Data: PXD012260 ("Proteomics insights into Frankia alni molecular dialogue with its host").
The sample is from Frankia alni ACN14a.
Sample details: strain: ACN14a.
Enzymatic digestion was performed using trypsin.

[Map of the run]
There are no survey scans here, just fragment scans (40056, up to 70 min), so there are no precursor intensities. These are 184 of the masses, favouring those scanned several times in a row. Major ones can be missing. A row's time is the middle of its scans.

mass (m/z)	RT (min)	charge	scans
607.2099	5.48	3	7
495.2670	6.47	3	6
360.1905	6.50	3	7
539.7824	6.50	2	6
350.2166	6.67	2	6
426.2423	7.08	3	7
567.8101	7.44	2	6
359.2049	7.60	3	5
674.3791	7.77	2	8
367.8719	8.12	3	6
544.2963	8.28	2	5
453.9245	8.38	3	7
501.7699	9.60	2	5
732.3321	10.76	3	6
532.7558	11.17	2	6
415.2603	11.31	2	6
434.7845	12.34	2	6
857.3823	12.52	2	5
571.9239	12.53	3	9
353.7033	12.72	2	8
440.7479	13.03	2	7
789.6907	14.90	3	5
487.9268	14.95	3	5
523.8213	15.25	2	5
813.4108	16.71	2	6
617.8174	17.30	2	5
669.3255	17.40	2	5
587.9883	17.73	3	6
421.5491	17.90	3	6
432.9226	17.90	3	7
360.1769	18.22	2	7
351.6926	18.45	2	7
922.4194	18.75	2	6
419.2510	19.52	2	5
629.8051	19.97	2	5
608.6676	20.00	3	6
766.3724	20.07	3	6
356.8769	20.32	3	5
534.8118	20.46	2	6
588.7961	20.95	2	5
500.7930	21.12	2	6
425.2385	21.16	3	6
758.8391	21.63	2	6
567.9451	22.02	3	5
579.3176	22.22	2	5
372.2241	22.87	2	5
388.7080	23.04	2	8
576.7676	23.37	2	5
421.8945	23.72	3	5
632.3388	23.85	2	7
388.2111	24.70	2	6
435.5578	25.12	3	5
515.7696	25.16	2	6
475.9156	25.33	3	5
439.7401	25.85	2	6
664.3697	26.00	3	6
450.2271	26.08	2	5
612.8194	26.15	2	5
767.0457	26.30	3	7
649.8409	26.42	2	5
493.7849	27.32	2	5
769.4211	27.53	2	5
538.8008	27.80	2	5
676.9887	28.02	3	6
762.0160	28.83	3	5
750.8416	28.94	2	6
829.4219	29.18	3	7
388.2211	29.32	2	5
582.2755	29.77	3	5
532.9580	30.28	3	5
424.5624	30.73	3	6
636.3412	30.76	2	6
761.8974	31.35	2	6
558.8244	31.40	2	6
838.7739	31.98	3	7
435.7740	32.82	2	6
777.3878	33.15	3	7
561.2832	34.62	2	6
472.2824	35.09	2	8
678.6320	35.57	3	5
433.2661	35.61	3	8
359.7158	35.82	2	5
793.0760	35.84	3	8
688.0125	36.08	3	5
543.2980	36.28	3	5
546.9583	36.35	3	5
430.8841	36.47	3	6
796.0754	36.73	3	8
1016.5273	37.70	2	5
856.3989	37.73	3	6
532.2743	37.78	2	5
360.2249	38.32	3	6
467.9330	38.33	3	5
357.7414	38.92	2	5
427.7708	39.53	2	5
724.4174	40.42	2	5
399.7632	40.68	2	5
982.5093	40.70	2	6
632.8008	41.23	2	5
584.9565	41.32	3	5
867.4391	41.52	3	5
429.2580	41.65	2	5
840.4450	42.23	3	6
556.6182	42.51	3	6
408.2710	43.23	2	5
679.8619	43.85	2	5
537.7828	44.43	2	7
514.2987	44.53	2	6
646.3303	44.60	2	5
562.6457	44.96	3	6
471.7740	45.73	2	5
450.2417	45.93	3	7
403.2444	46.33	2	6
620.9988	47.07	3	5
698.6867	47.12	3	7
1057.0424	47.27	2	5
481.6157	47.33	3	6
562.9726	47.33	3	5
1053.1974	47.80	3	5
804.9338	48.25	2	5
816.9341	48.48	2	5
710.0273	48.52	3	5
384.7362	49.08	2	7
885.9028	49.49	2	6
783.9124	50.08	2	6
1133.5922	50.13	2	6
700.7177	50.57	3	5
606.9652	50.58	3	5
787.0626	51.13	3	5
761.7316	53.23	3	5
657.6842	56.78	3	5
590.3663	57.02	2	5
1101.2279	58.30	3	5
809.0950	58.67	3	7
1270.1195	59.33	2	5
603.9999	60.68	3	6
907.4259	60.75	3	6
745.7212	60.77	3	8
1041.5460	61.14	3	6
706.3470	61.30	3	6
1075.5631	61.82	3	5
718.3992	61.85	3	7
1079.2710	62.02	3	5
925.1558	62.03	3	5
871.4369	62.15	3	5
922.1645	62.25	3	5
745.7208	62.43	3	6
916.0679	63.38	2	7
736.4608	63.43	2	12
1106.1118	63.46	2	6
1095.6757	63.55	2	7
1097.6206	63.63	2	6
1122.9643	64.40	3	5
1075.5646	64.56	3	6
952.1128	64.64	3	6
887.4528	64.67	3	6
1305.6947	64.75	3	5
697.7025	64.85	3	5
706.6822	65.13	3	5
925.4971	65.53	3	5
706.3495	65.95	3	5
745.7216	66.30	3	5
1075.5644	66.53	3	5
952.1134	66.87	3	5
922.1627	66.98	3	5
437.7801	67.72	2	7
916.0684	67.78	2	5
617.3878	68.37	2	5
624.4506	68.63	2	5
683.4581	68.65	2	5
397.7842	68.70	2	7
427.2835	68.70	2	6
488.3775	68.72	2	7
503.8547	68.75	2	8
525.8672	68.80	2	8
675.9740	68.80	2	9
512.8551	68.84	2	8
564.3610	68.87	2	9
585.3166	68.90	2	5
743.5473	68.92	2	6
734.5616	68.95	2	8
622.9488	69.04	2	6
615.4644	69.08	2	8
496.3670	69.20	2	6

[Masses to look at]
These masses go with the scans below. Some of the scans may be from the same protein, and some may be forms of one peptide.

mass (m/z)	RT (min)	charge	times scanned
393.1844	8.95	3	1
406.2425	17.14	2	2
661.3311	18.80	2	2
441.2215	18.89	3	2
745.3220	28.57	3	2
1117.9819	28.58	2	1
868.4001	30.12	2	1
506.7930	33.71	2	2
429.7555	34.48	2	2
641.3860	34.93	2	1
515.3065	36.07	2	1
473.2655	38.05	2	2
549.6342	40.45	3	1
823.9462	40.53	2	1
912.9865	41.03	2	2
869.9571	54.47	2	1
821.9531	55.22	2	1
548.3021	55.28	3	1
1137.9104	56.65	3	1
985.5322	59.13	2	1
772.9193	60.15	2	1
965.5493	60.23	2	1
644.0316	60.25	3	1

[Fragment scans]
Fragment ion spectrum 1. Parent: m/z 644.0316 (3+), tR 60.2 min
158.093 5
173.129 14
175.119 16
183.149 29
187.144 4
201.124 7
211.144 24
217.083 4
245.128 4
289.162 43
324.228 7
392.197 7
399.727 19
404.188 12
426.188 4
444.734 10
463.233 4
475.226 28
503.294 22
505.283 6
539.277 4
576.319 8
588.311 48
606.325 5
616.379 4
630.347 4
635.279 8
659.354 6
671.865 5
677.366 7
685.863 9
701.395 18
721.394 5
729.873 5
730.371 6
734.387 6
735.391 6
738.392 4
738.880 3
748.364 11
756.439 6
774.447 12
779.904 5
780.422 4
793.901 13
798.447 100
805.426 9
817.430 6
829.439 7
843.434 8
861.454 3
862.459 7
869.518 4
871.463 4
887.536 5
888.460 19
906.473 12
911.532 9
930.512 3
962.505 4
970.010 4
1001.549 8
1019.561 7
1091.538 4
Top hit: APFFLTQTLLPLLADGGR
Certainty: high, 99%
Other possibilities: none in contention
Ion assignments: y1 175.119 | y3 289.162 | y4 404.188 | y5 475.226 | y6 588.311 | y7 701.395 | y8 798.447 | y8^2 399.727 | y9 911.532 | b4 463.233 | b5 576.319 | b6 677.366 | b7 805.426 | b8 906.473 | b9 1019.561 | y1-NH3 158.093 | b6-H2O 659.354 | b8-H2O 888.460 | b9-H2O 1001.549 | internal LP-CO 183.149 | internal LP 211.144 | internal PF 245.128 | internal LLP 324.228 | internal PFF 392.197 | internal PFFL 505.283 | internal PFFLT 606.325 | internal PFFLTQ 734.387

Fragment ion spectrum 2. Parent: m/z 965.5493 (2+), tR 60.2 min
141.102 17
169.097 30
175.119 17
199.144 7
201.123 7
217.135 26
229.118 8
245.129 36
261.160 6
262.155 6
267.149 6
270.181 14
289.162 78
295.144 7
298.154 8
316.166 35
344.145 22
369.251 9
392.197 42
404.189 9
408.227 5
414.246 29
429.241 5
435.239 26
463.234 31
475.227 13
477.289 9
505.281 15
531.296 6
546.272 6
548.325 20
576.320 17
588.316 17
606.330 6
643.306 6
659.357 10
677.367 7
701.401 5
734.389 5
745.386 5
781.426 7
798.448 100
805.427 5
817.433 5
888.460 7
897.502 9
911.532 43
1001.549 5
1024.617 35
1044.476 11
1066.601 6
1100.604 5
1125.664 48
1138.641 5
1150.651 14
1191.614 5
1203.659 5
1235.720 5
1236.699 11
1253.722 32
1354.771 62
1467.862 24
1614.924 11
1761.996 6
Same neutral mass as scan 1, in a different charge state and at about the same time. Shared peaks include scan 1's y1, y3, y4, y5, y6, y7, y8 and y9.
Top hit: APFFLTQTLLPLLADGGR
Certainty: fairly high, 90%
Other possibilities: none in contention
Ion assignments: y1 175.119 | y3 289.162 | y4 404.189 | y5 475.227 | y6 588.316 | y7 701.401 | y8 798.448 | y9 911.532 | y10 1024.617 | y11 1125.664 | y12 1253.722 | y13 1354.771 | y14 1467.862 | y15 1614.924 | y16 1761.996 | b2 169.097 | b3 316.166 | b4 463.234 | b5 576.320 | b6 677.367 | b7 805.427 | y8-NH3 781.426 | y12-H2O 1235.720 | y12-NH3 1236.699 | b3-H2O 298.154 | b6-H2O 659.357 | b8-H2O 888.460 | b9-H2O 1001.549 | a2 141.102 | a4 435.239 | a5 548.325 | internal PF-CO 217.135 | internal PF 245.129 | internal FL 261.160 | internal FF-CO 267.149 | internal FF 295.144 | internal PFF 392.197 | internal FFL 408.227 | internal PFFL 505.281 | internal PFFLT 606.330 | internal PFFLTQ 734.389

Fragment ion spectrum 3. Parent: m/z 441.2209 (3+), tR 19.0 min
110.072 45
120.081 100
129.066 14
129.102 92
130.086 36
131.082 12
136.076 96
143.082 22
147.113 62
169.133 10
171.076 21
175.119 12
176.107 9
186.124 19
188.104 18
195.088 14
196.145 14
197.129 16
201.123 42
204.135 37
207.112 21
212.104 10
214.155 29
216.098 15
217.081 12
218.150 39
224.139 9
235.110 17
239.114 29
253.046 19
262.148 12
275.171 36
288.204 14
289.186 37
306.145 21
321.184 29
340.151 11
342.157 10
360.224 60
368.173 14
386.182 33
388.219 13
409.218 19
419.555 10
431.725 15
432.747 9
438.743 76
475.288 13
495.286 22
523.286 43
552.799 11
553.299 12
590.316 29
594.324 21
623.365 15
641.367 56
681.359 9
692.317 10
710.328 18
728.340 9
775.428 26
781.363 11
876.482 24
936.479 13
Top hit: FTHPGTSAYAAAK
Certainty: high, 99%
Other possibilities: none in contention
Ion assignments: y1 147.113 | y2 218.150 | y3 289.186 | y4 360.224 | y5 523.286 | y5^2 262.148 | y6 594.324 | y7 681.359 | y10 936.479 | b3 386.182 | b7 728.340 | y1-H2O 129.102 | y1-NH3 130.086 | y2-NH3 201.123 | b3-H2O 368.173 | b7-H2O 710.328 | b8-H2O 781.363 | internal AA 143.082 | internal TH 239.114 | internal AYA 306.145 | imm H 110.072 | imm F 120.081 | imm Y 136.076
Likely co-fragmented peptide: NTDITGKDSLAGK/3 at m/z 440.56, with y2 204.135 | b2 216.098 | y3 275.171 | y5 475.288 | y6 590.316 | y8 775.428 | y9 876.482

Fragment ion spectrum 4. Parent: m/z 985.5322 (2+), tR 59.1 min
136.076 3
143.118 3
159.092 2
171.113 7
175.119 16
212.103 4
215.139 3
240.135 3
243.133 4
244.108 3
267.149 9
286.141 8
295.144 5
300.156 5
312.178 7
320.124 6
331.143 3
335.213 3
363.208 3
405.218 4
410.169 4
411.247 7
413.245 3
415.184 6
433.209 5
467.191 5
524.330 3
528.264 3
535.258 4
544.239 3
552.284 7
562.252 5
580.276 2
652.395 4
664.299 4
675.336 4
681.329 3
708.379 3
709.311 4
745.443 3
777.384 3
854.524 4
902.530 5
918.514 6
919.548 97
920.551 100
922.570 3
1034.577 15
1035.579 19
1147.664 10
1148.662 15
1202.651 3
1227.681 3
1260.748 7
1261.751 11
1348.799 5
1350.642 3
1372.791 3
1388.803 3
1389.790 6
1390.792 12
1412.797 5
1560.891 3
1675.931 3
Top hit: FFDGLELLDPGLQIVHR with an M+1 precursor
Certainty: fairly high, 90%
Other possibilities: none in contention
Ion assignments: y1 175.119 | y2 312.178 | y3 411.247 | y4 524.330 | y5 652.395 | y8 919.548 | y9 1034.577 | y10 1147.664 | y11 1260.748 | y12 1389.790 | b2 295.144 | b3 410.169 | b4 467.191 | b5 580.276 | b6 709.311 | y8-NH3 902.530 | a2 267.149 | a5 552.284 | a6 681.329 | internal DGL 286.141 | internal GLE 300.156 | internal FDG 320.124 | internal DGLE 415.184 | internal FDGL 433.209 | y8 iso1 920.551 | y9 iso1 1035.579 | y10 iso1 1148.662 | y11 iso1 1261.751 | y12 iso1 1390.792

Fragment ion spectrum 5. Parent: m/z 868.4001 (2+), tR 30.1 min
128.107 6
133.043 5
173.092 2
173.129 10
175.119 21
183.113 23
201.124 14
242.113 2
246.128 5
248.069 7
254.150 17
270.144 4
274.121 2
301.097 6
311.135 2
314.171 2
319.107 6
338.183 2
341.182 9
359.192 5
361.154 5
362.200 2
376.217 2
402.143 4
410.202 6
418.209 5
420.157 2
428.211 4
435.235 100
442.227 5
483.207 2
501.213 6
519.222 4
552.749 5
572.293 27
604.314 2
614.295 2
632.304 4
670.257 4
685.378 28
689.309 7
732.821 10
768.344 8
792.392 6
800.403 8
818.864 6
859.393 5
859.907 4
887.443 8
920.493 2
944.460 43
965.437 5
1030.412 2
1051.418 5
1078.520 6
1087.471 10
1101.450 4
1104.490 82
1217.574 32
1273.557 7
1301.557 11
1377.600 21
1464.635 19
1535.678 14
Top hit: VTASC(cam)IC(cam)GSDLHPYR
Certainty: high, 99%
Other possibilities: none in contention
Ion assignments: y1 175.119 | y2 338.183 | y3 435.235 | y4 572.293 | y5 685.378 | y6 800.403 | y7 887.443 | y8 944.460 | y9 1104.490 | y9^2 552.749 | y10 1217.574 | y11 1377.600 | y11^2 689.309 | y12 1464.635 | y12^2 732.821 | y13 1535.678 | y13^2 768.344 | y14^2 818.864 | b2 201.124 | b4 359.192 | b5 519.222 | b6 632.304 | b10 1051.418 | b12 1301.557 | y3-NH3 418.209 | y9-NH3 1087.471 | b2-H2O 183.113 | b3-H2O 254.150 | b4-H2O 341.182 | b5-H2O 501.213 | b6-H2O 614.295 | a2 173.129 | a6 604.314 | precursor-H2O^2 859.393 | internal TA 173.092 | internal C(cam)I-CO 246.128 | internal SC(cam) 248.069 | internal C(cam)I 274.121 | internal ASC(cam)-H2O 301.097 | internal ASC(cam) 319.107 | internal SC(cam)I 361.154 | internal TASC(cam) 420.157 | imm C(cam) 133.043

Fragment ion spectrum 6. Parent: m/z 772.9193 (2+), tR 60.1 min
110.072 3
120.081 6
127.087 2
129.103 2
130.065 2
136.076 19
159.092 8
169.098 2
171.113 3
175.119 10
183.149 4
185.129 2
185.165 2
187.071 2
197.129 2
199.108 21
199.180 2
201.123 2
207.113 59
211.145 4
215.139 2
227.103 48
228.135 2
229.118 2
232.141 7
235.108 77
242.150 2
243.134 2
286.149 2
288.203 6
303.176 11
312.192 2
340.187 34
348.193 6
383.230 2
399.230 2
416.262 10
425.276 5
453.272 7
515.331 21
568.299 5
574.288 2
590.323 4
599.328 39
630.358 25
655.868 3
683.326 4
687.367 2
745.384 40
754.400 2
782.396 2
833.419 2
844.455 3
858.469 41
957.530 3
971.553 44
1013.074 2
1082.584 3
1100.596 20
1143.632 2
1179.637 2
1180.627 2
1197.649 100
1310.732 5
Top hit: AYLPELLDDVLAGR
Certainty: high, 99%
Other possibilities: none in contention
Ion assignments: y1 175.119 | y2 232.141 | y3 303.176 | y4 416.262 | y5 515.331 | y6 630.358 | y7 745.384 | y8 858.469 | y9 971.553 | y10 1100.596 | y11 1197.649 | y11^2 599.328 | y12 1310.732 | y12^2 655.868 | b2 235.108 | b3 348.193 | b5 574.288 | b6 687.367 | y3-NH3 286.149 | y10-H2O 1082.584 | y11-H2O 1179.637 | y11-NH3 1180.627 | y11-H2O^2 590.323 | a2 207.113 | internal LP-CO 183.149 | internal LA 185.129 | internal PE-CO 199.108 | internal LD-CO 201.123 | internal LP 211.145 | internal EL-CO 215.139 | internal PE 227.103 | internal LD 229.118 | internal LAG 242.150 | internal EL 243.134 | internal LPE 340.187 | internal LPEL 453.272 | internal PELLD 568.299 | internal PELLDD 683.326 | imm Y 136.076

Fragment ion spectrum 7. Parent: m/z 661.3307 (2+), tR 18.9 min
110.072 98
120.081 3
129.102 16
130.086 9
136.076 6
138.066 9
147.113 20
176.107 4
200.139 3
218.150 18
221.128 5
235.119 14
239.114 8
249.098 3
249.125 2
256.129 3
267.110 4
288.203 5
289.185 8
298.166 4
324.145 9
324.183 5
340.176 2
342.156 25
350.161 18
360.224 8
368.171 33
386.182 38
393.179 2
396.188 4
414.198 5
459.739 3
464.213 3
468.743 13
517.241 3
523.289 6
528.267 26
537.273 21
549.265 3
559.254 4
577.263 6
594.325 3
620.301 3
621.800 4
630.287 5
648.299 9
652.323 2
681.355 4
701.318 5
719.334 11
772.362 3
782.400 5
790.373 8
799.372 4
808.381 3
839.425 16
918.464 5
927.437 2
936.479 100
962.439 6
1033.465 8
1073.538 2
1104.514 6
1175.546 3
Same neutral mass as scan 3, in a different charge state and at about the same time. Shared peaks include that scan's y1, y2, y3, y4, y5, y6, y7 and y10.
Top hit: FTHPGTSAYAAAK
Certainty: high, 99%
Other possibilities: none in contention
Ion assignments: y1 147.113 | y2 218.150 | y3 289.185 | y4 360.224 | y5 523.289 | y6 594.325 | y7 681.355 | y8 782.400 | y9 839.425 | y10 936.479 | y10^2 468.743 | y11 1073.538 | y11^2 537.273 | b2 249.125 | b3 386.182 | b8 799.372 | b9 962.439 | b10 1033.465 | b10^2 517.241 | b11 1104.514 | b12 1175.546 | y1-H2O 129.102 | y1-NH3 130.086 | y2-H2O 200.139 | y10-H2O 918.464 | y10-H2O^2 459.739 | y11-H2O^2 528.267 | b3-H2O 368.171 | a2 221.128 | precursor-H2O^2 652.323 | internal HP 235.119 | internal TH 239.114 | internal PGT 256.129 | internal SAYA 393.179 | internal PGTSA 414.198 | internal PGTSAY 577.263 | imm H 110.072 | imm F 120.081 | imm Y 136.076

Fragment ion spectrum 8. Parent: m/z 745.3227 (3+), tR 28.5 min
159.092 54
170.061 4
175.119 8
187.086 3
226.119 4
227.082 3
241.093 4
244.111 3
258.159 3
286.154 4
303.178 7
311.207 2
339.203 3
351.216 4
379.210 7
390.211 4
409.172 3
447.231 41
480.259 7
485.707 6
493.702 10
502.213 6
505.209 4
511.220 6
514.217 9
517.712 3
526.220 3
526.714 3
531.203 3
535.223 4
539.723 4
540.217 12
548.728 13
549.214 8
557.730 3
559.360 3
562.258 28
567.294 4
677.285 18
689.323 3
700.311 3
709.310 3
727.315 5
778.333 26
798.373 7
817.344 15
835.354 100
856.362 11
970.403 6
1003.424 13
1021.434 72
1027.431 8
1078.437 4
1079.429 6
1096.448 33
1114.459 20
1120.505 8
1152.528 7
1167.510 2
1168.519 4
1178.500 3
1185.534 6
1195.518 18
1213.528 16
Top hit: AGLHTSC(cam)ENGSVWGTDDGSGAR
Certainty: high, 99%
Other possibilities: none in contention
Ion assignments: y1 175.119 | y3 303.178 | y4 390.211 | y5 447.231 | y6 562.258 | y7 677.285 | y8 778.333 | y9 835.354 | y10 1021.434 | y10^2 511.220 | y11 1120.505 | b4 379.210 | b5 480.259 | b6 567.294 | b7 727.315 | b8 856.362 | b9 970.403 | b9^2 485.707 | b10 1027.431 | b10^2 514.217 | b11 1114.459 | b11^2 557.730 | b12 1213.528 | b13^2 700.311 | y3-NH3 286.154 | y9-H2O 817.344 | y9-H2O^2 409.172 | y10-H2O 1003.424 | y10-H2O^2 502.213 | b7-H2O 709.310 | b10-H2O^2 505.209 | b11-H2O 1096.448 | b11-H2O^2 548.728 | b11-NH3^2 549.214 | b12-H2O 1195.518 | a4 351.216 | a12 1185.534 | internal WG 244.111 | imm W 159.092

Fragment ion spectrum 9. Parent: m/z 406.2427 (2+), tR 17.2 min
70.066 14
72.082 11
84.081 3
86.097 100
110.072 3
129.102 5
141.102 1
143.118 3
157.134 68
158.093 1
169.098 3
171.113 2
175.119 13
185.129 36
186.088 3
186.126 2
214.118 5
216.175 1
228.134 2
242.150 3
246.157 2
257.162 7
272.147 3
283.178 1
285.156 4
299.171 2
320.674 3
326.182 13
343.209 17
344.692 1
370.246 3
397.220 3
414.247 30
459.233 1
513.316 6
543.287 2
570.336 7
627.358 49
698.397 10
Top hit: LAGGVAPAR
Certainty: high, 99%
Other possibilities: none in contention
Ion assignments: y1 175.119 | y2 246.157 | y3 343.209 | y4 414.247 | y5 513.316 | y5^2 257.162 | y6 570.336 | y7 627.358 | y8 698.397 | b2 185.129 | b3 242.150 | b4 299.171 | y1-NH3 158.093 | y3-NH3 326.182 | y4-NH3 397.220 | a2 157.134 | internal AP-CO 141.102 | internal VA-CO 143.118 | internal AP 169.098 | internal VA 171.113 | internal AGG 186.088 | internal GGV 214.118 | internal GVA 228.134 | internal AGGV 285.156 | imm P 70.066 | imm V 72.082 | imm L/I 86.097

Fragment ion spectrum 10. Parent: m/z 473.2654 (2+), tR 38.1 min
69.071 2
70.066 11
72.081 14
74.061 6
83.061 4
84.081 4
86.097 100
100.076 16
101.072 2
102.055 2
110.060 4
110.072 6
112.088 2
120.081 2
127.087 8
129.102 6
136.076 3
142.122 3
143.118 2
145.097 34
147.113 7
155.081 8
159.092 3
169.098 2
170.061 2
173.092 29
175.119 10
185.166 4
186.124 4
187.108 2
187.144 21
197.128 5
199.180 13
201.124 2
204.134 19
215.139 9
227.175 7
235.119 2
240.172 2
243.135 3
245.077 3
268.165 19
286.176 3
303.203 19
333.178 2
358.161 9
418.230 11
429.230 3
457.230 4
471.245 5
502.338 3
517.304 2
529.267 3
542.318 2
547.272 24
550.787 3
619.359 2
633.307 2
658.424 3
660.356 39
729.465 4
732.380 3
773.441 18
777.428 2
Top hit: ATLLEDVGK
Certainty: high, 99%
Other possibilities: none in contention
Ion assignments: y1 147.113 | y2 204.134 | y3 303.203 | y4 418.230 | y5 547.272 | y6 660.356 | y7 773.441 | b2 173.092 | b3 286.176 | y1-H2O 129.102 | y2-H2O 186.124 | y2-NH3 187.108 | y5-H2O 529.267 | y8-NH3^2 429.230 | b2-H2O 155.081 | b3-H2O 268.165 | a2 145.097 | internal TL-CO 187.144 | internal TL-H2O 197.128 | internal LL-CO 199.180 | internal TL 215.139 | internal LL 227.175 | internal LE 243.135 | internal ED 245.077 | internal LED 358.161 | internal LEDV 457.230 | internal LLED 471.245 | imm V 72.081 | imm T 74.061 | imm K-NH3 84.081 | imm L/I 86.097 | imm E 102.055

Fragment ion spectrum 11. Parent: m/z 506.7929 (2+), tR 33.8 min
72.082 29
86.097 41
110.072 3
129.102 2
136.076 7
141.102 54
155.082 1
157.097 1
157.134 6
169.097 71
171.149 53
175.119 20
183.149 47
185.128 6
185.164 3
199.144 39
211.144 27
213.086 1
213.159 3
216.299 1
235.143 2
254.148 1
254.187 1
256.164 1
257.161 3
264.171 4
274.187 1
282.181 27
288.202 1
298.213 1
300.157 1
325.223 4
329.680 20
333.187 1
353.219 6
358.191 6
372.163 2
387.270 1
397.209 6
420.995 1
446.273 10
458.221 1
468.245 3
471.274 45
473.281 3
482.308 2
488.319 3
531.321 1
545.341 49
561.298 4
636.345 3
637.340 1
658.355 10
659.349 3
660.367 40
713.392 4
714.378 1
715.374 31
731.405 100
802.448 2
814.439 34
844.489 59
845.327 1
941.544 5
Top hit: APLADGTLVR
Certainty: high, 99%
Other possibilities: none in contention
Ion assignments: y1 175.119 | y2 274.187 | y3 387.270 | y4 488.319 | y5 545.341 | y6 660.367 | y7 731.405 | y8 844.489 | y9 941.544 | y9^2 471.274 | b2 169.097 | b3 282.181 | b4 353.219 | b5 468.245 | y2-NH3 257.161 | y7-H2O 713.392 | y7-NH3 714.378 | b3-H2O 264.171 | a2 141.102 | a3 254.187 | a4 325.223 | internal LA-CO 157.134 | internal PL-CO 183.149 | internal LA 185.128 | internal LV-CO 185.164 | internal PL 211.144 | internal LV 213.159 | internal LAD 300.157 | internal PLAD 397.209 | imm V 72.082 | imm L/I 86.097

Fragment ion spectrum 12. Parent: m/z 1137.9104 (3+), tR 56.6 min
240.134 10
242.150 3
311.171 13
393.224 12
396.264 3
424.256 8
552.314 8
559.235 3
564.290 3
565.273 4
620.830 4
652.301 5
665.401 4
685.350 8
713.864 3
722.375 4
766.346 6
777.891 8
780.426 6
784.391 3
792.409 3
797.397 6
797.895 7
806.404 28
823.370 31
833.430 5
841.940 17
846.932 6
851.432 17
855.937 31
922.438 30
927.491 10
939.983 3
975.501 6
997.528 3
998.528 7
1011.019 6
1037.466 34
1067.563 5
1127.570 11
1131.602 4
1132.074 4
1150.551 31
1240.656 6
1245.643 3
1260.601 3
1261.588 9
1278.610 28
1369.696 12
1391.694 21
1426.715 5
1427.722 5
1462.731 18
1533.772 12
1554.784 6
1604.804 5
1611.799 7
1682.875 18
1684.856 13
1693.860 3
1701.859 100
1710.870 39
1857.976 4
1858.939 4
Top hit: KDEADRLVAELEGQGVPAAALQLDVGNSGDFAR
Certainty: high, 99%
Other possibilities: none in contention
Ion assignments: y3 393.224 | y5 565.273 | y6 652.301 | y7 766.346 | y8 823.370 | y9 922.438 | y10 1037.466 | y11 1150.551 | y12 1278.610 | y13 1391.694 | y14 1462.731 | y15 1533.772 | y16 1604.804 | y17 1701.859 | y17^2 851.432 | b5 559.235 | b8 927.491 | b9 998.528 | b10 1127.570 | b10^2 564.290 | b11 1240.656 | b11^2 620.830 | b12 1369.696 | b12^2 685.350 | b13 1426.715 | b13^2 713.864 | b14 1554.784 | b14^2 777.891 | b15 1611.799 | b15^2 806.404 | b16 1710.870 | b16^2 855.937 | b18^2 939.983 | b19^2 975.501 | b20^2 1011.019 | b21^2 1067.563 | b22^2 1131.602 | b24^2 1245.643 | y12-H2O 1260.601 | y12-NH3 1261.588 | b15-H2O^2 797.397 | b15-NH3^2 797.895 | b16-H2O^2 846.932 | a16 1682.875 | internal PAA 240.134 | internal LQ 242.150 | internal PAAA 311.171 | internal PAAAL 424.256 | internal PAAALQ 552.314 | b13 iso1 1427.722

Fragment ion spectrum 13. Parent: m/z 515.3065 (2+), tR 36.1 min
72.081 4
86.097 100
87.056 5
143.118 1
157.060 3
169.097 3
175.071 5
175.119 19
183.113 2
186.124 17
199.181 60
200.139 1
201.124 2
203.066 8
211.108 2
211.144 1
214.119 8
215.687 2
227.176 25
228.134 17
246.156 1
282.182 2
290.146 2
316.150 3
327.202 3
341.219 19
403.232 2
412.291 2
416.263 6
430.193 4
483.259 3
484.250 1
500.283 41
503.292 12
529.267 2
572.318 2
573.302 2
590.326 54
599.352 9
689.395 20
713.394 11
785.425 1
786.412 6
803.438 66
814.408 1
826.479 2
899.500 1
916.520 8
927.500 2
Top hit: ILNVSSGLAR
Certainty: high, 99%
Other possibilities: none in contention
Ion assignments: y1 175.119 | y2 246.156 | y4 416.263 | y5 503.292 | y6 590.326 | y7 689.395 | y8 803.438 | y9 916.520 | b2 227.176 | b3 341.219 | y6-H2O 572.318 | y6-NH3 573.302 | y8-H2O 785.425 | y8-NH3 786.412 | y9-NH3 899.500 | a2 199.181 | internal SS-H2O 157.060 | internal SS 175.071 | internal NV-CO 186.124 | internal LN-CO 200.139 | internal NV 214.119 | internal LN 228.134 | internal LNV 327.202 | imm V 72.081 | imm L/I 86.097 | imm N 87.056
Likely co-fragmented peptide: SDLNVPLDR/2 at m/z 514.77, with b2 203.066 | y2 290.146 | b3 316.150 | y3 403.232 | b4 430.193 | y4 500.283 | y5 599.352 | y6 713.394 | y7 826.479

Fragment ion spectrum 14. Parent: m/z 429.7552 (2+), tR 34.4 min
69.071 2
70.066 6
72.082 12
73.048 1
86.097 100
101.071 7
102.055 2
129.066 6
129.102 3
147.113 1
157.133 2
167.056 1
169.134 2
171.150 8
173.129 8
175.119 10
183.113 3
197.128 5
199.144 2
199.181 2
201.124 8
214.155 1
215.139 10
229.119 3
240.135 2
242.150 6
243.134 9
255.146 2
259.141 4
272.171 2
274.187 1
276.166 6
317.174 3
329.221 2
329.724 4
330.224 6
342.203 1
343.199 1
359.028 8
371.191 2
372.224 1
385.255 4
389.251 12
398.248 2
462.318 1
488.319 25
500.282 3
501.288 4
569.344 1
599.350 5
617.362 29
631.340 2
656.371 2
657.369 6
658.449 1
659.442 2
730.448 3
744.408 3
Top hit: GAIEVLTR
Certainty: high, 99%
Other possibilities: none in contention
Ion assignments: y1 175.119 | y2 276.166 | y3 389.251 | y4 488.319 | y5 617.362 | y6 730.448 | b2 129.066 | b3 242.150 | b4 371.191 | y2-NH3 259.141 | y3-NH3 372.224 | y5-H2O 599.350 | a2 101.071 | a3 214.155 | a4 343.199 | internal LT-H2O 197.128 | internal EV-CO 201.124 | internal LT 215.139 | internal EV 229.119 | internal IE 243.134 | internal IEV 342.203 | imm V 72.082 | imm L/I 86.097 | imm E 102.055

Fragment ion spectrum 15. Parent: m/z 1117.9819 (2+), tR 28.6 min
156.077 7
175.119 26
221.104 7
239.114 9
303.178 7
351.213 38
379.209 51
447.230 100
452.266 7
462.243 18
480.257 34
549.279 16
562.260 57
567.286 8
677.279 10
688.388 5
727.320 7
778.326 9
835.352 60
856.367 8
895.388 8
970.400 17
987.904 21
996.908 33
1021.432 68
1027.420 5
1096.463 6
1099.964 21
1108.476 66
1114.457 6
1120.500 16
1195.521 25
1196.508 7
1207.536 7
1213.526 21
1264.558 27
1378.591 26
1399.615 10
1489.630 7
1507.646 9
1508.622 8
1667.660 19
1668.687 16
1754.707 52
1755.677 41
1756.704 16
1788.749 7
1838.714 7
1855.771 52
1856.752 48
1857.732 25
Top hit: AGLHTSC(cam)ENGSVWGTDDGSGAR with an M+1 precursor
Certainty: high, 99%
Other possibilities: none in contention
Ion assignments: y1 175.119 | y3 303.178 | y5 447.230 | y6 562.260 | y7 677.279 | y8 778.326 | y9 835.352 | y10 1021.432 | y11 1120.500 | y12 1207.536 | y13 1264.558 | y14 1378.591 | y15 1507.646 | y16 1667.660 | y17 1754.707 | y18 1855.771 | y19^2 996.908 | b4 379.209 | b5 480.257 | b6 567.286 | b7 727.320 | b8 856.367 | b9 970.400 | b10 1027.420 | b11 1114.457 | b12 1213.526 | b13 1399.615 | y15-H2O 1489.630 | y18-NH3 1838.714 | y19-H2O^2 987.904 | b5-H2O 462.243 | b6-H2O 549.279 | b11-H2O 1096.463 | b12-H2O 1195.521 | b12-NH3 1196.508 | a4 351.213 | precursor-H2O^2 1108.476 | internal HT-H2O 221.104 | internal HT 239.114

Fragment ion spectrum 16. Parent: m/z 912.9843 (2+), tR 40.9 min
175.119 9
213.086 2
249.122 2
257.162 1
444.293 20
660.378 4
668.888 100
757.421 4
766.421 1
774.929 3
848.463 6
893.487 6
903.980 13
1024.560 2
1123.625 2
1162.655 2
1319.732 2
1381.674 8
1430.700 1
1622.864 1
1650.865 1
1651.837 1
Top hit: EFPDPVVQRPTDAVVR
Certainty: fairly high, 90%
Other possibilities: none in contention
Ion assignments: y1 175.119 | y4 444.293 | y7 757.421 | y12^2 668.888 | y14^2 774.929 | y15^2 848.463 | b12 1381.674 | y2-NH3 257.162 | y9-NH3 1024.560 | y10-NH3 1123.625 | y12-NH3 1319.732 | y14-NH3^2 766.421 | a2 249.122 | precursor-H2O^2 903.980 | internal PD 213.086

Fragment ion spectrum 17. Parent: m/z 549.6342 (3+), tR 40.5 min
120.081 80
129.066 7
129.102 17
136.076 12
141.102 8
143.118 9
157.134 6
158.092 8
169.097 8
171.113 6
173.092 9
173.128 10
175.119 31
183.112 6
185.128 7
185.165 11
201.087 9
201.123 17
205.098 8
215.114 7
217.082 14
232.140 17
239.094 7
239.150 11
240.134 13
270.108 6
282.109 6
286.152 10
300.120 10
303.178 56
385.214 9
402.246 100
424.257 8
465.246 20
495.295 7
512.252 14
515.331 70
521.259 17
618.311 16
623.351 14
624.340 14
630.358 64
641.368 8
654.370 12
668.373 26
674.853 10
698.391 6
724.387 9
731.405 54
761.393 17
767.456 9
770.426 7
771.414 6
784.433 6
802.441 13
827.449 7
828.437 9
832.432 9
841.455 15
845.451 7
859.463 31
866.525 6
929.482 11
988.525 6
Top hit: QKLAAEFGATDIVAGR
Certainty: high, 99%
Other possibilities: none in contention
Ion assignments: y1 175.119 | y2 232.140 | y3 303.178 | y4 402.246 | y5 515.331 | y6 630.358 | y7 731.405 | y8 802.441 | y9 859.463 | b6 641.368 | b8 845.451 | y1-NH3 158.092 | y2-NH3 215.114 | y3-NH3 286.152 | y8-H2O 784.433 | y9-H2O 841.455 | y10-H2O 988.525 | b2-H2O 239.150 | b2-NH3 240.134 | b2-H2O^2 120.081 | b4-NH3 424.257 | b5-NH3 495.295 | b6-H2O 623.351 | b6-NH3 624.340 | b7-H2O 770.426 | b8-H2O 827.449 | internal GA 129.066 | internal VA-CO 143.118 | internal LA-CO 157.134 | internal VA 171.113 | internal AT 173.092 | internal LA 185.128 | internal AE 201.087 | internal FG 205.098 | internal TD 217.082

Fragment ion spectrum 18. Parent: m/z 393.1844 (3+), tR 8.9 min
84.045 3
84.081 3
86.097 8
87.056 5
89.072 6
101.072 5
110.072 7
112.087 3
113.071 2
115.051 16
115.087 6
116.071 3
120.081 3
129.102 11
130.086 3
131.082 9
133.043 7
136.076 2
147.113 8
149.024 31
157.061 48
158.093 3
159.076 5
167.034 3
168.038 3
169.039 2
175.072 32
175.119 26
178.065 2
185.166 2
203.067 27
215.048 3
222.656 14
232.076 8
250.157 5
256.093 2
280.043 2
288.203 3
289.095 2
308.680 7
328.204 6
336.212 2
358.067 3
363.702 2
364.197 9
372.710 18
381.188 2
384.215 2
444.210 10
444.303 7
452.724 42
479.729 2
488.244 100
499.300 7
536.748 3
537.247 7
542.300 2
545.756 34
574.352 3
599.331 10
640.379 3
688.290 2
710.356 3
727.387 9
Top hit: SDAC(cam)QGDRIR
Certainty: high, 99%
Other possibilities: none in contention
Ion assignments: y1 175.119 | y2 288.203 | y3 444.303 | y3^2 222.656 | y5^2 308.680 | y6^2 372.710 | y7^2 452.724 | y8^2 488.244 | y9^2 545.756 | b2 203.067 | y1-NH3 158.093 | y4-NH3 542.300 | y5-NH3 599.331 | y6-NH3 727.387 | y6-H2O^2 363.702 | y6-NH3^2 364.197 | y7-NH3^2 444.210 | y8-NH3^2 479.729 | y9-H2O^2 536.748 | y9-NH3^2 537.247 | b3-H2O 256.093 | a2 175.072 | internal AC(cam) 232.076 | internal C(cam)Q 289.095 | imm Q-NH3 84.045 | imm L/I 86.097 | imm Q 101.072 | imm R-NH3 112.087 | imm C(cam) 133.043

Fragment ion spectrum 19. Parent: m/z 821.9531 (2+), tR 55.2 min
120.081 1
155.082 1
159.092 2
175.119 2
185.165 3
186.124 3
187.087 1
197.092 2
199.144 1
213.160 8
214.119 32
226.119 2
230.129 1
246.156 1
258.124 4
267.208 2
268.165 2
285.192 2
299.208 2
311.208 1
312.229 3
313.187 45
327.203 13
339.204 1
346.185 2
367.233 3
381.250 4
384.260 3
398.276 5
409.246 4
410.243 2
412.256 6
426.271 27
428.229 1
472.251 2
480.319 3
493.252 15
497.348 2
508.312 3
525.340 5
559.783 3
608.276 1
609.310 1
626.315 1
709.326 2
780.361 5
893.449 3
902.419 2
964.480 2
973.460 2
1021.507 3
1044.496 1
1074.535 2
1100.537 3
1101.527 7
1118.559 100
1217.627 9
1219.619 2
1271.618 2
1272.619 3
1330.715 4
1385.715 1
Top hit: VNVLVPGAIATDFGGGR
Certainty: high, 99%
Other possibilities: none in contention
Ion assignments: y1 175.119 | y4 346.185 | y5 493.252 | y6 608.276 | y7 709.326 | y8 780.361 | y9 893.449 | y10 964.480 | y11 1021.507 | y12 1118.559 | y12^2 559.783 | y13 1217.627 | y14 1330.715 | b2 214.119 | b3 313.187 | b4 426.271 | b5 525.340 | y12-NH3 1101.527 | b2-NH3 197.092 | b4-NH3 409.246 | b5-NH3 508.312 | a2 186.124 | a3 285.192 | a4 398.276 | a5 497.348 | internal PG 155.082 | internal VL-CO 185.165 | internal VL 213.160 | internal PGA 226.119 | internal VLV 312.229 | internal NVL 327.203 | internal PGAI 339.204 | internal LVPG 367.233 | internal PGAIA 410.243 | imm F 120.081

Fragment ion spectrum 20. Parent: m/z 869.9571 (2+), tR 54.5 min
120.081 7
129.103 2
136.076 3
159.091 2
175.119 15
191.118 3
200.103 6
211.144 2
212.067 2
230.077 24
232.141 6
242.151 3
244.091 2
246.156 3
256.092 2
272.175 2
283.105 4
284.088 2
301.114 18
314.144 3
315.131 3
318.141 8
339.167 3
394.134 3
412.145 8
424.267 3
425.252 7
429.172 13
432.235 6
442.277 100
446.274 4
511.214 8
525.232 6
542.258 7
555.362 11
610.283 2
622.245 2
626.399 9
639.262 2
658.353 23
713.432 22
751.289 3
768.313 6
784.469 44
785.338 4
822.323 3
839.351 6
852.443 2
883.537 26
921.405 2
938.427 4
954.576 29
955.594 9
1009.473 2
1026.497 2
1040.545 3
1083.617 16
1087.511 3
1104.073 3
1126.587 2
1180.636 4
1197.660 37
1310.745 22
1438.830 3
Top hit: DNAQLNEAVASAIPLGR
Certainty: high, 98%
Other possibilities: none in contention
Ion assignments: y1 175.119 | y2 232.141 | y4 442.277 | y5 555.362 | y6 626.399 | y7 713.432 | y8 784.469 | y9 883.537 | y10 954.576 | y11 1083.617 | y12 1197.660 | y13 1310.745 | b2 230.077 | b3 301.114 | b4 429.172 | b5 542.258 | b7 785.338 | y4-H2O 424.267 | y4-NH3 425.252 | y12-NH3 1180.636 | b2-H2O 212.067 | b3-H2O 283.105 | b3-NH3 284.088 | b4-NH3 412.145 | b5-NH3 525.232 | b7-NH3 768.313 | b8-NH3 839.351 | b9-NH3 938.427 | internal AQ 200.103 | internal IP 211.144 | internal QL 242.151 | internal NE 244.091 | internal NAQ 314.144 | internal NEA 315.131

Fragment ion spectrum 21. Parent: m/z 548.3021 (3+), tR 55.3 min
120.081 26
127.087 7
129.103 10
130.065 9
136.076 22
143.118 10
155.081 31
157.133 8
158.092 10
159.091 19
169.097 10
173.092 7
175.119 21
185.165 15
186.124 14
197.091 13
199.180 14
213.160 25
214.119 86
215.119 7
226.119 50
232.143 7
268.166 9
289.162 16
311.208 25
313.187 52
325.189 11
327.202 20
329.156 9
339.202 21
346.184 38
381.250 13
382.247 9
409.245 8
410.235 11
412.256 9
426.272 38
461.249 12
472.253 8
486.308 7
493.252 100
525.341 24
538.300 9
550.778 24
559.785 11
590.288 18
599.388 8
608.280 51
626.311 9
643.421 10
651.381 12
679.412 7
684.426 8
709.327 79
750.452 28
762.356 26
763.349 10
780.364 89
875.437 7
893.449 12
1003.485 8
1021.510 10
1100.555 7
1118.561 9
Same neutral mass as scan 19, in a different charge state and at about the same time. Shared peaks include that scan's y5, y6, y7, y8, y9, y11, y12 and y12^2.
Top hit: VNVLVPGAIATDFGGGR
Certainty: high, 99%
Other possibilities: none in contention
Ion assignments: y1 175.119 | y2 232.143 | y3 289.162 | y4 346.184 | y5 493.252 | y6 608.280 | y7 709.327 | y8 780.364 | y9 893.449 | y11 1021.510 | y12 1118.561 | y12^2 559.785 | b2 214.119 | b3 313.187 | b4 426.272 | b5 525.341 | b7 679.412 | b8 750.452 | y1-NH3 158.092 | y4-NH3 329.156 | y8-H2O 762.356 | y9-H2O 875.437 | y12-H2O 1100.555 | y12-H2O^2 550.778 | b2-NH3 197.091 | b4-NH3 409.245 | a2 186.124 | internal PG-CO 127.087 | internal PG 155.081 | internal AT 173.092 | internal VL-CO 185.165 | internal VL 213.160 | internal PGA 226.119 | internal VPGA 325.189 | internal NVL 327.202 | internal PGAI 339.202 | imm F 120.081

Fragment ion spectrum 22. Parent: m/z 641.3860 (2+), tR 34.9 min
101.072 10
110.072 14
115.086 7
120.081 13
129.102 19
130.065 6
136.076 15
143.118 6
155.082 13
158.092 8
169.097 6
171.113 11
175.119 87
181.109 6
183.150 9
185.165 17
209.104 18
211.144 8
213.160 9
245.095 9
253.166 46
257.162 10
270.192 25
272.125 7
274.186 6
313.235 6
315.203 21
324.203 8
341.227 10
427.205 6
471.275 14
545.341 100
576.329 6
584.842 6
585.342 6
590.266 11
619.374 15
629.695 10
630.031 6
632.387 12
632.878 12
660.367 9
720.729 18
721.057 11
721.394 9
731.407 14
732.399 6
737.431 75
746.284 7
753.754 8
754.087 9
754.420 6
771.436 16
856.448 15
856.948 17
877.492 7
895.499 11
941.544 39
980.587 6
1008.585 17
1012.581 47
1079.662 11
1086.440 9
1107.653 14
Compared with scan 11, the neutral mass is about 269.19 Da heavier. Recurring here: that scan's y1, y2, y5, y6, y7, y9 and y9^2. Moved by the same mass: that scan's b5 to 737.431 (b7 here).
Top hit: IRAPLADGTLVR
Certainty: high, 99%
Other possibilities: none in contention
Ion assignments: y1 175.119 | y2 274.186 | y5 545.341 | y6 660.367 | y7 731.407 | y9 941.544 | y9^2 471.275 | y10 1012.581 | y11^2 584.842 | b2 270.192 | b3 341.227 | b7 737.431 | b9 895.499 | b10 1008.585 | b11 1107.653 | y1-NH3 158.092 | y2-NH3 257.162 | y11-NH3^2 576.329 | b2-NH3 253.166 | b3-NH3 324.203 | b9-H2O 877.492 | a3 313.235 | a10 980.587 | a11 1079.662 | precursor-H2O^2 632.387 | precursor-NH3^2 632.878 | internal AP 169.097 | internal PL-CO 183.150 | internal LV-CO 185.165 | internal PL 211.144 | internal LV 213.160 | y11^2 iso1 585.342

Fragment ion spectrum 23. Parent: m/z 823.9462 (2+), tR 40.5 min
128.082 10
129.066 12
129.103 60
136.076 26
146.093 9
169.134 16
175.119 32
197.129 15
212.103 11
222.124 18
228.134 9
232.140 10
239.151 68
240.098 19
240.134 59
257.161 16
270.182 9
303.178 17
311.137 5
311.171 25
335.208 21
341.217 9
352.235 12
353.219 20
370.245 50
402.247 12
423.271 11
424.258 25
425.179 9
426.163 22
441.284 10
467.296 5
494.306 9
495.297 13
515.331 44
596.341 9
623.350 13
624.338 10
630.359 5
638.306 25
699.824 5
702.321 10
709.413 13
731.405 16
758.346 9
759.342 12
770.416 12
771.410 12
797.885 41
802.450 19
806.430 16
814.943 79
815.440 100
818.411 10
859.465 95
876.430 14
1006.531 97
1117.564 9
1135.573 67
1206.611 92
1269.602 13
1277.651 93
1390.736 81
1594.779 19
The same neutral mass as scan 17, in a different charge state and at about the same time. Recurring here: that scan's y2, y3, y4, y5, y6, y7, y8 and y9.
Top hit: QKLAAEFGATDIVAGR
Certainty: high, 99%
Other possibilities: none in contention
Ion assignments: y1 175.119 | y2 232.140 | y3 303.178 | y4 402.247 | y5 515.331 | y6 630.359 | y7 731.405 | y8 802.450 | y9 859.465 | y10 1006.531 | y11 1135.573 | y12 1206.611 | y13 1277.651 | y14 1390.736 | b2 257.161 | b3 370.245 | b4 441.284 | y11-H2O 1117.564 | b2-H2O 239.151 | b2-NH3 240.134 | b3-H2O 352.235 | b3-NH3 353.219 | b4-H2O 423.271 | b4-NH3 424.258 | b5-H2O 494.306 | b5-NH3 495.297 | b6-H2O 623.350 | b6-NH3 624.338 | b7-H2O 770.416 | b7-NH3 771.410 | precursor-H2O^2 814.943 | precursor-NH3^2 815.440 | internal GA 129.066 | internal VAG 228.134 | internal IVAG 341.217

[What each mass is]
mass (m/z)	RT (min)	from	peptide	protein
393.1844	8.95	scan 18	SDAC(cam)QGDRIR	Zn-containing alcohol dehydrogenase (Q0RGB8)
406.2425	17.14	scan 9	LAGGVAPAR	Zn-containing alcohol dehydrogenase (Q0RGB8)
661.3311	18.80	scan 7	FTHPGTSAYAAAK	Dehydrogenase/oxidoreductase (Q0RT85)
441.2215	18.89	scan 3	FTHPGTSAYAAAK	Dehydrogenase/oxidoreductase (Q0RT85)
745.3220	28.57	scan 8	AGLHTSC(cam)ENGSVWGTDDGSGAR	Zn-containing alcohol dehydrogenase (Q0RGB8)
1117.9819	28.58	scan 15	AGLHTSC(cam)ENGSVWGTDDGSGAR with an M+1 precursor	Zn-containing alcohol dehydrogenase (Q0RGB8)
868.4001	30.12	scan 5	VTASC(cam)IC(cam)GSDLHPYR	Zn-containing alcohol dehydrogenase (Q0RGB8)
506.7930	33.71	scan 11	APLADGTLVR	Zn-containing alcohol dehydrogenase (Q0RGB8)
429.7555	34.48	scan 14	GAIEVLTR	Dehydrogenase/oxidoreductase (Q0RT85)
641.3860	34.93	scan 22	IRAPLADGTLVR	Zn-containing alcohol dehydrogenase (Q0RGB8)
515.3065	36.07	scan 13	ILNVSSGLAR	Dehydrogenase/oxidoreductase (Q0RT85)
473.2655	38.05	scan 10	ATLLEDVGK	Zn-containing alcohol dehydrogenase (Q0RGB8)
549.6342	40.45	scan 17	QKLAAEFGATDIVAGR	Zn-containing alcohol dehydrogenase (Q0RGB8)
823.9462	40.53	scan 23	QKLAAEFGATDIVAGR	Zn-containing alcohol dehydrogenase (Q0RGB8)
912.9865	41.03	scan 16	EFPDPVVQRPTDAVVR	Zn-containing alcohol dehydrogenase (Q0RGB8)
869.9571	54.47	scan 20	DNAQLNEAVASAIPLGR	Dehydrogenase/oxidoreductase (Q0RT85)
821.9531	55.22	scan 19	VNVLVPGAIATDFGGGR	Dehydrogenase/oxidoreductase (Q0RT85)
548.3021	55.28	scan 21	VNVLVPGAIATDFGGGR	Dehydrogenase/oxidoreductase (Q0RT85)
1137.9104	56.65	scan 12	KDEADRLVAELEGQGVPAAALQLDVGNSGDFAR	Dehydrogenase/oxidoreductase (Q0RT85)
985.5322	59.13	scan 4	FFDGLELLDPGLQIVHR with an M+1 precursor	Methyltransferase (Q0RLF7)
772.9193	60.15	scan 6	AYLPELLDDVLAGR	Zn-containing alcohol dehydrogenase (Q0RGB8)
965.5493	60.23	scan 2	APFFLTQTLLPLLADGGR	Dehydrogenase/oxidoreductase (Q0RT85)
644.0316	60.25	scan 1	APFFLTQTLLPLLADGGR	Dehydrogenase/oxidoreductase (Q0RT85)

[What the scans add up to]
- Scans 1, 2, 3, 7, 12, 13, 14, 19, 20 and 21: 7 peptides of Dehydrogenase/oxidoreductase (FRAAL0541, Q0RT85). These scans cover residues 20-52, 102-150, 163-179 and 182-198 of its 233 residues.
- Scans 5, 6, 8, 9, 10, 11, 15, 16, 17, 18, 22 and 23: 10 peptides of Zn-containing alcohol dehydrogenase (FRAAL4829, Q0RGB8). These scans cover residues 3-11, 16-46, 97-138, 210-225 and 289-311 of its 346 residues.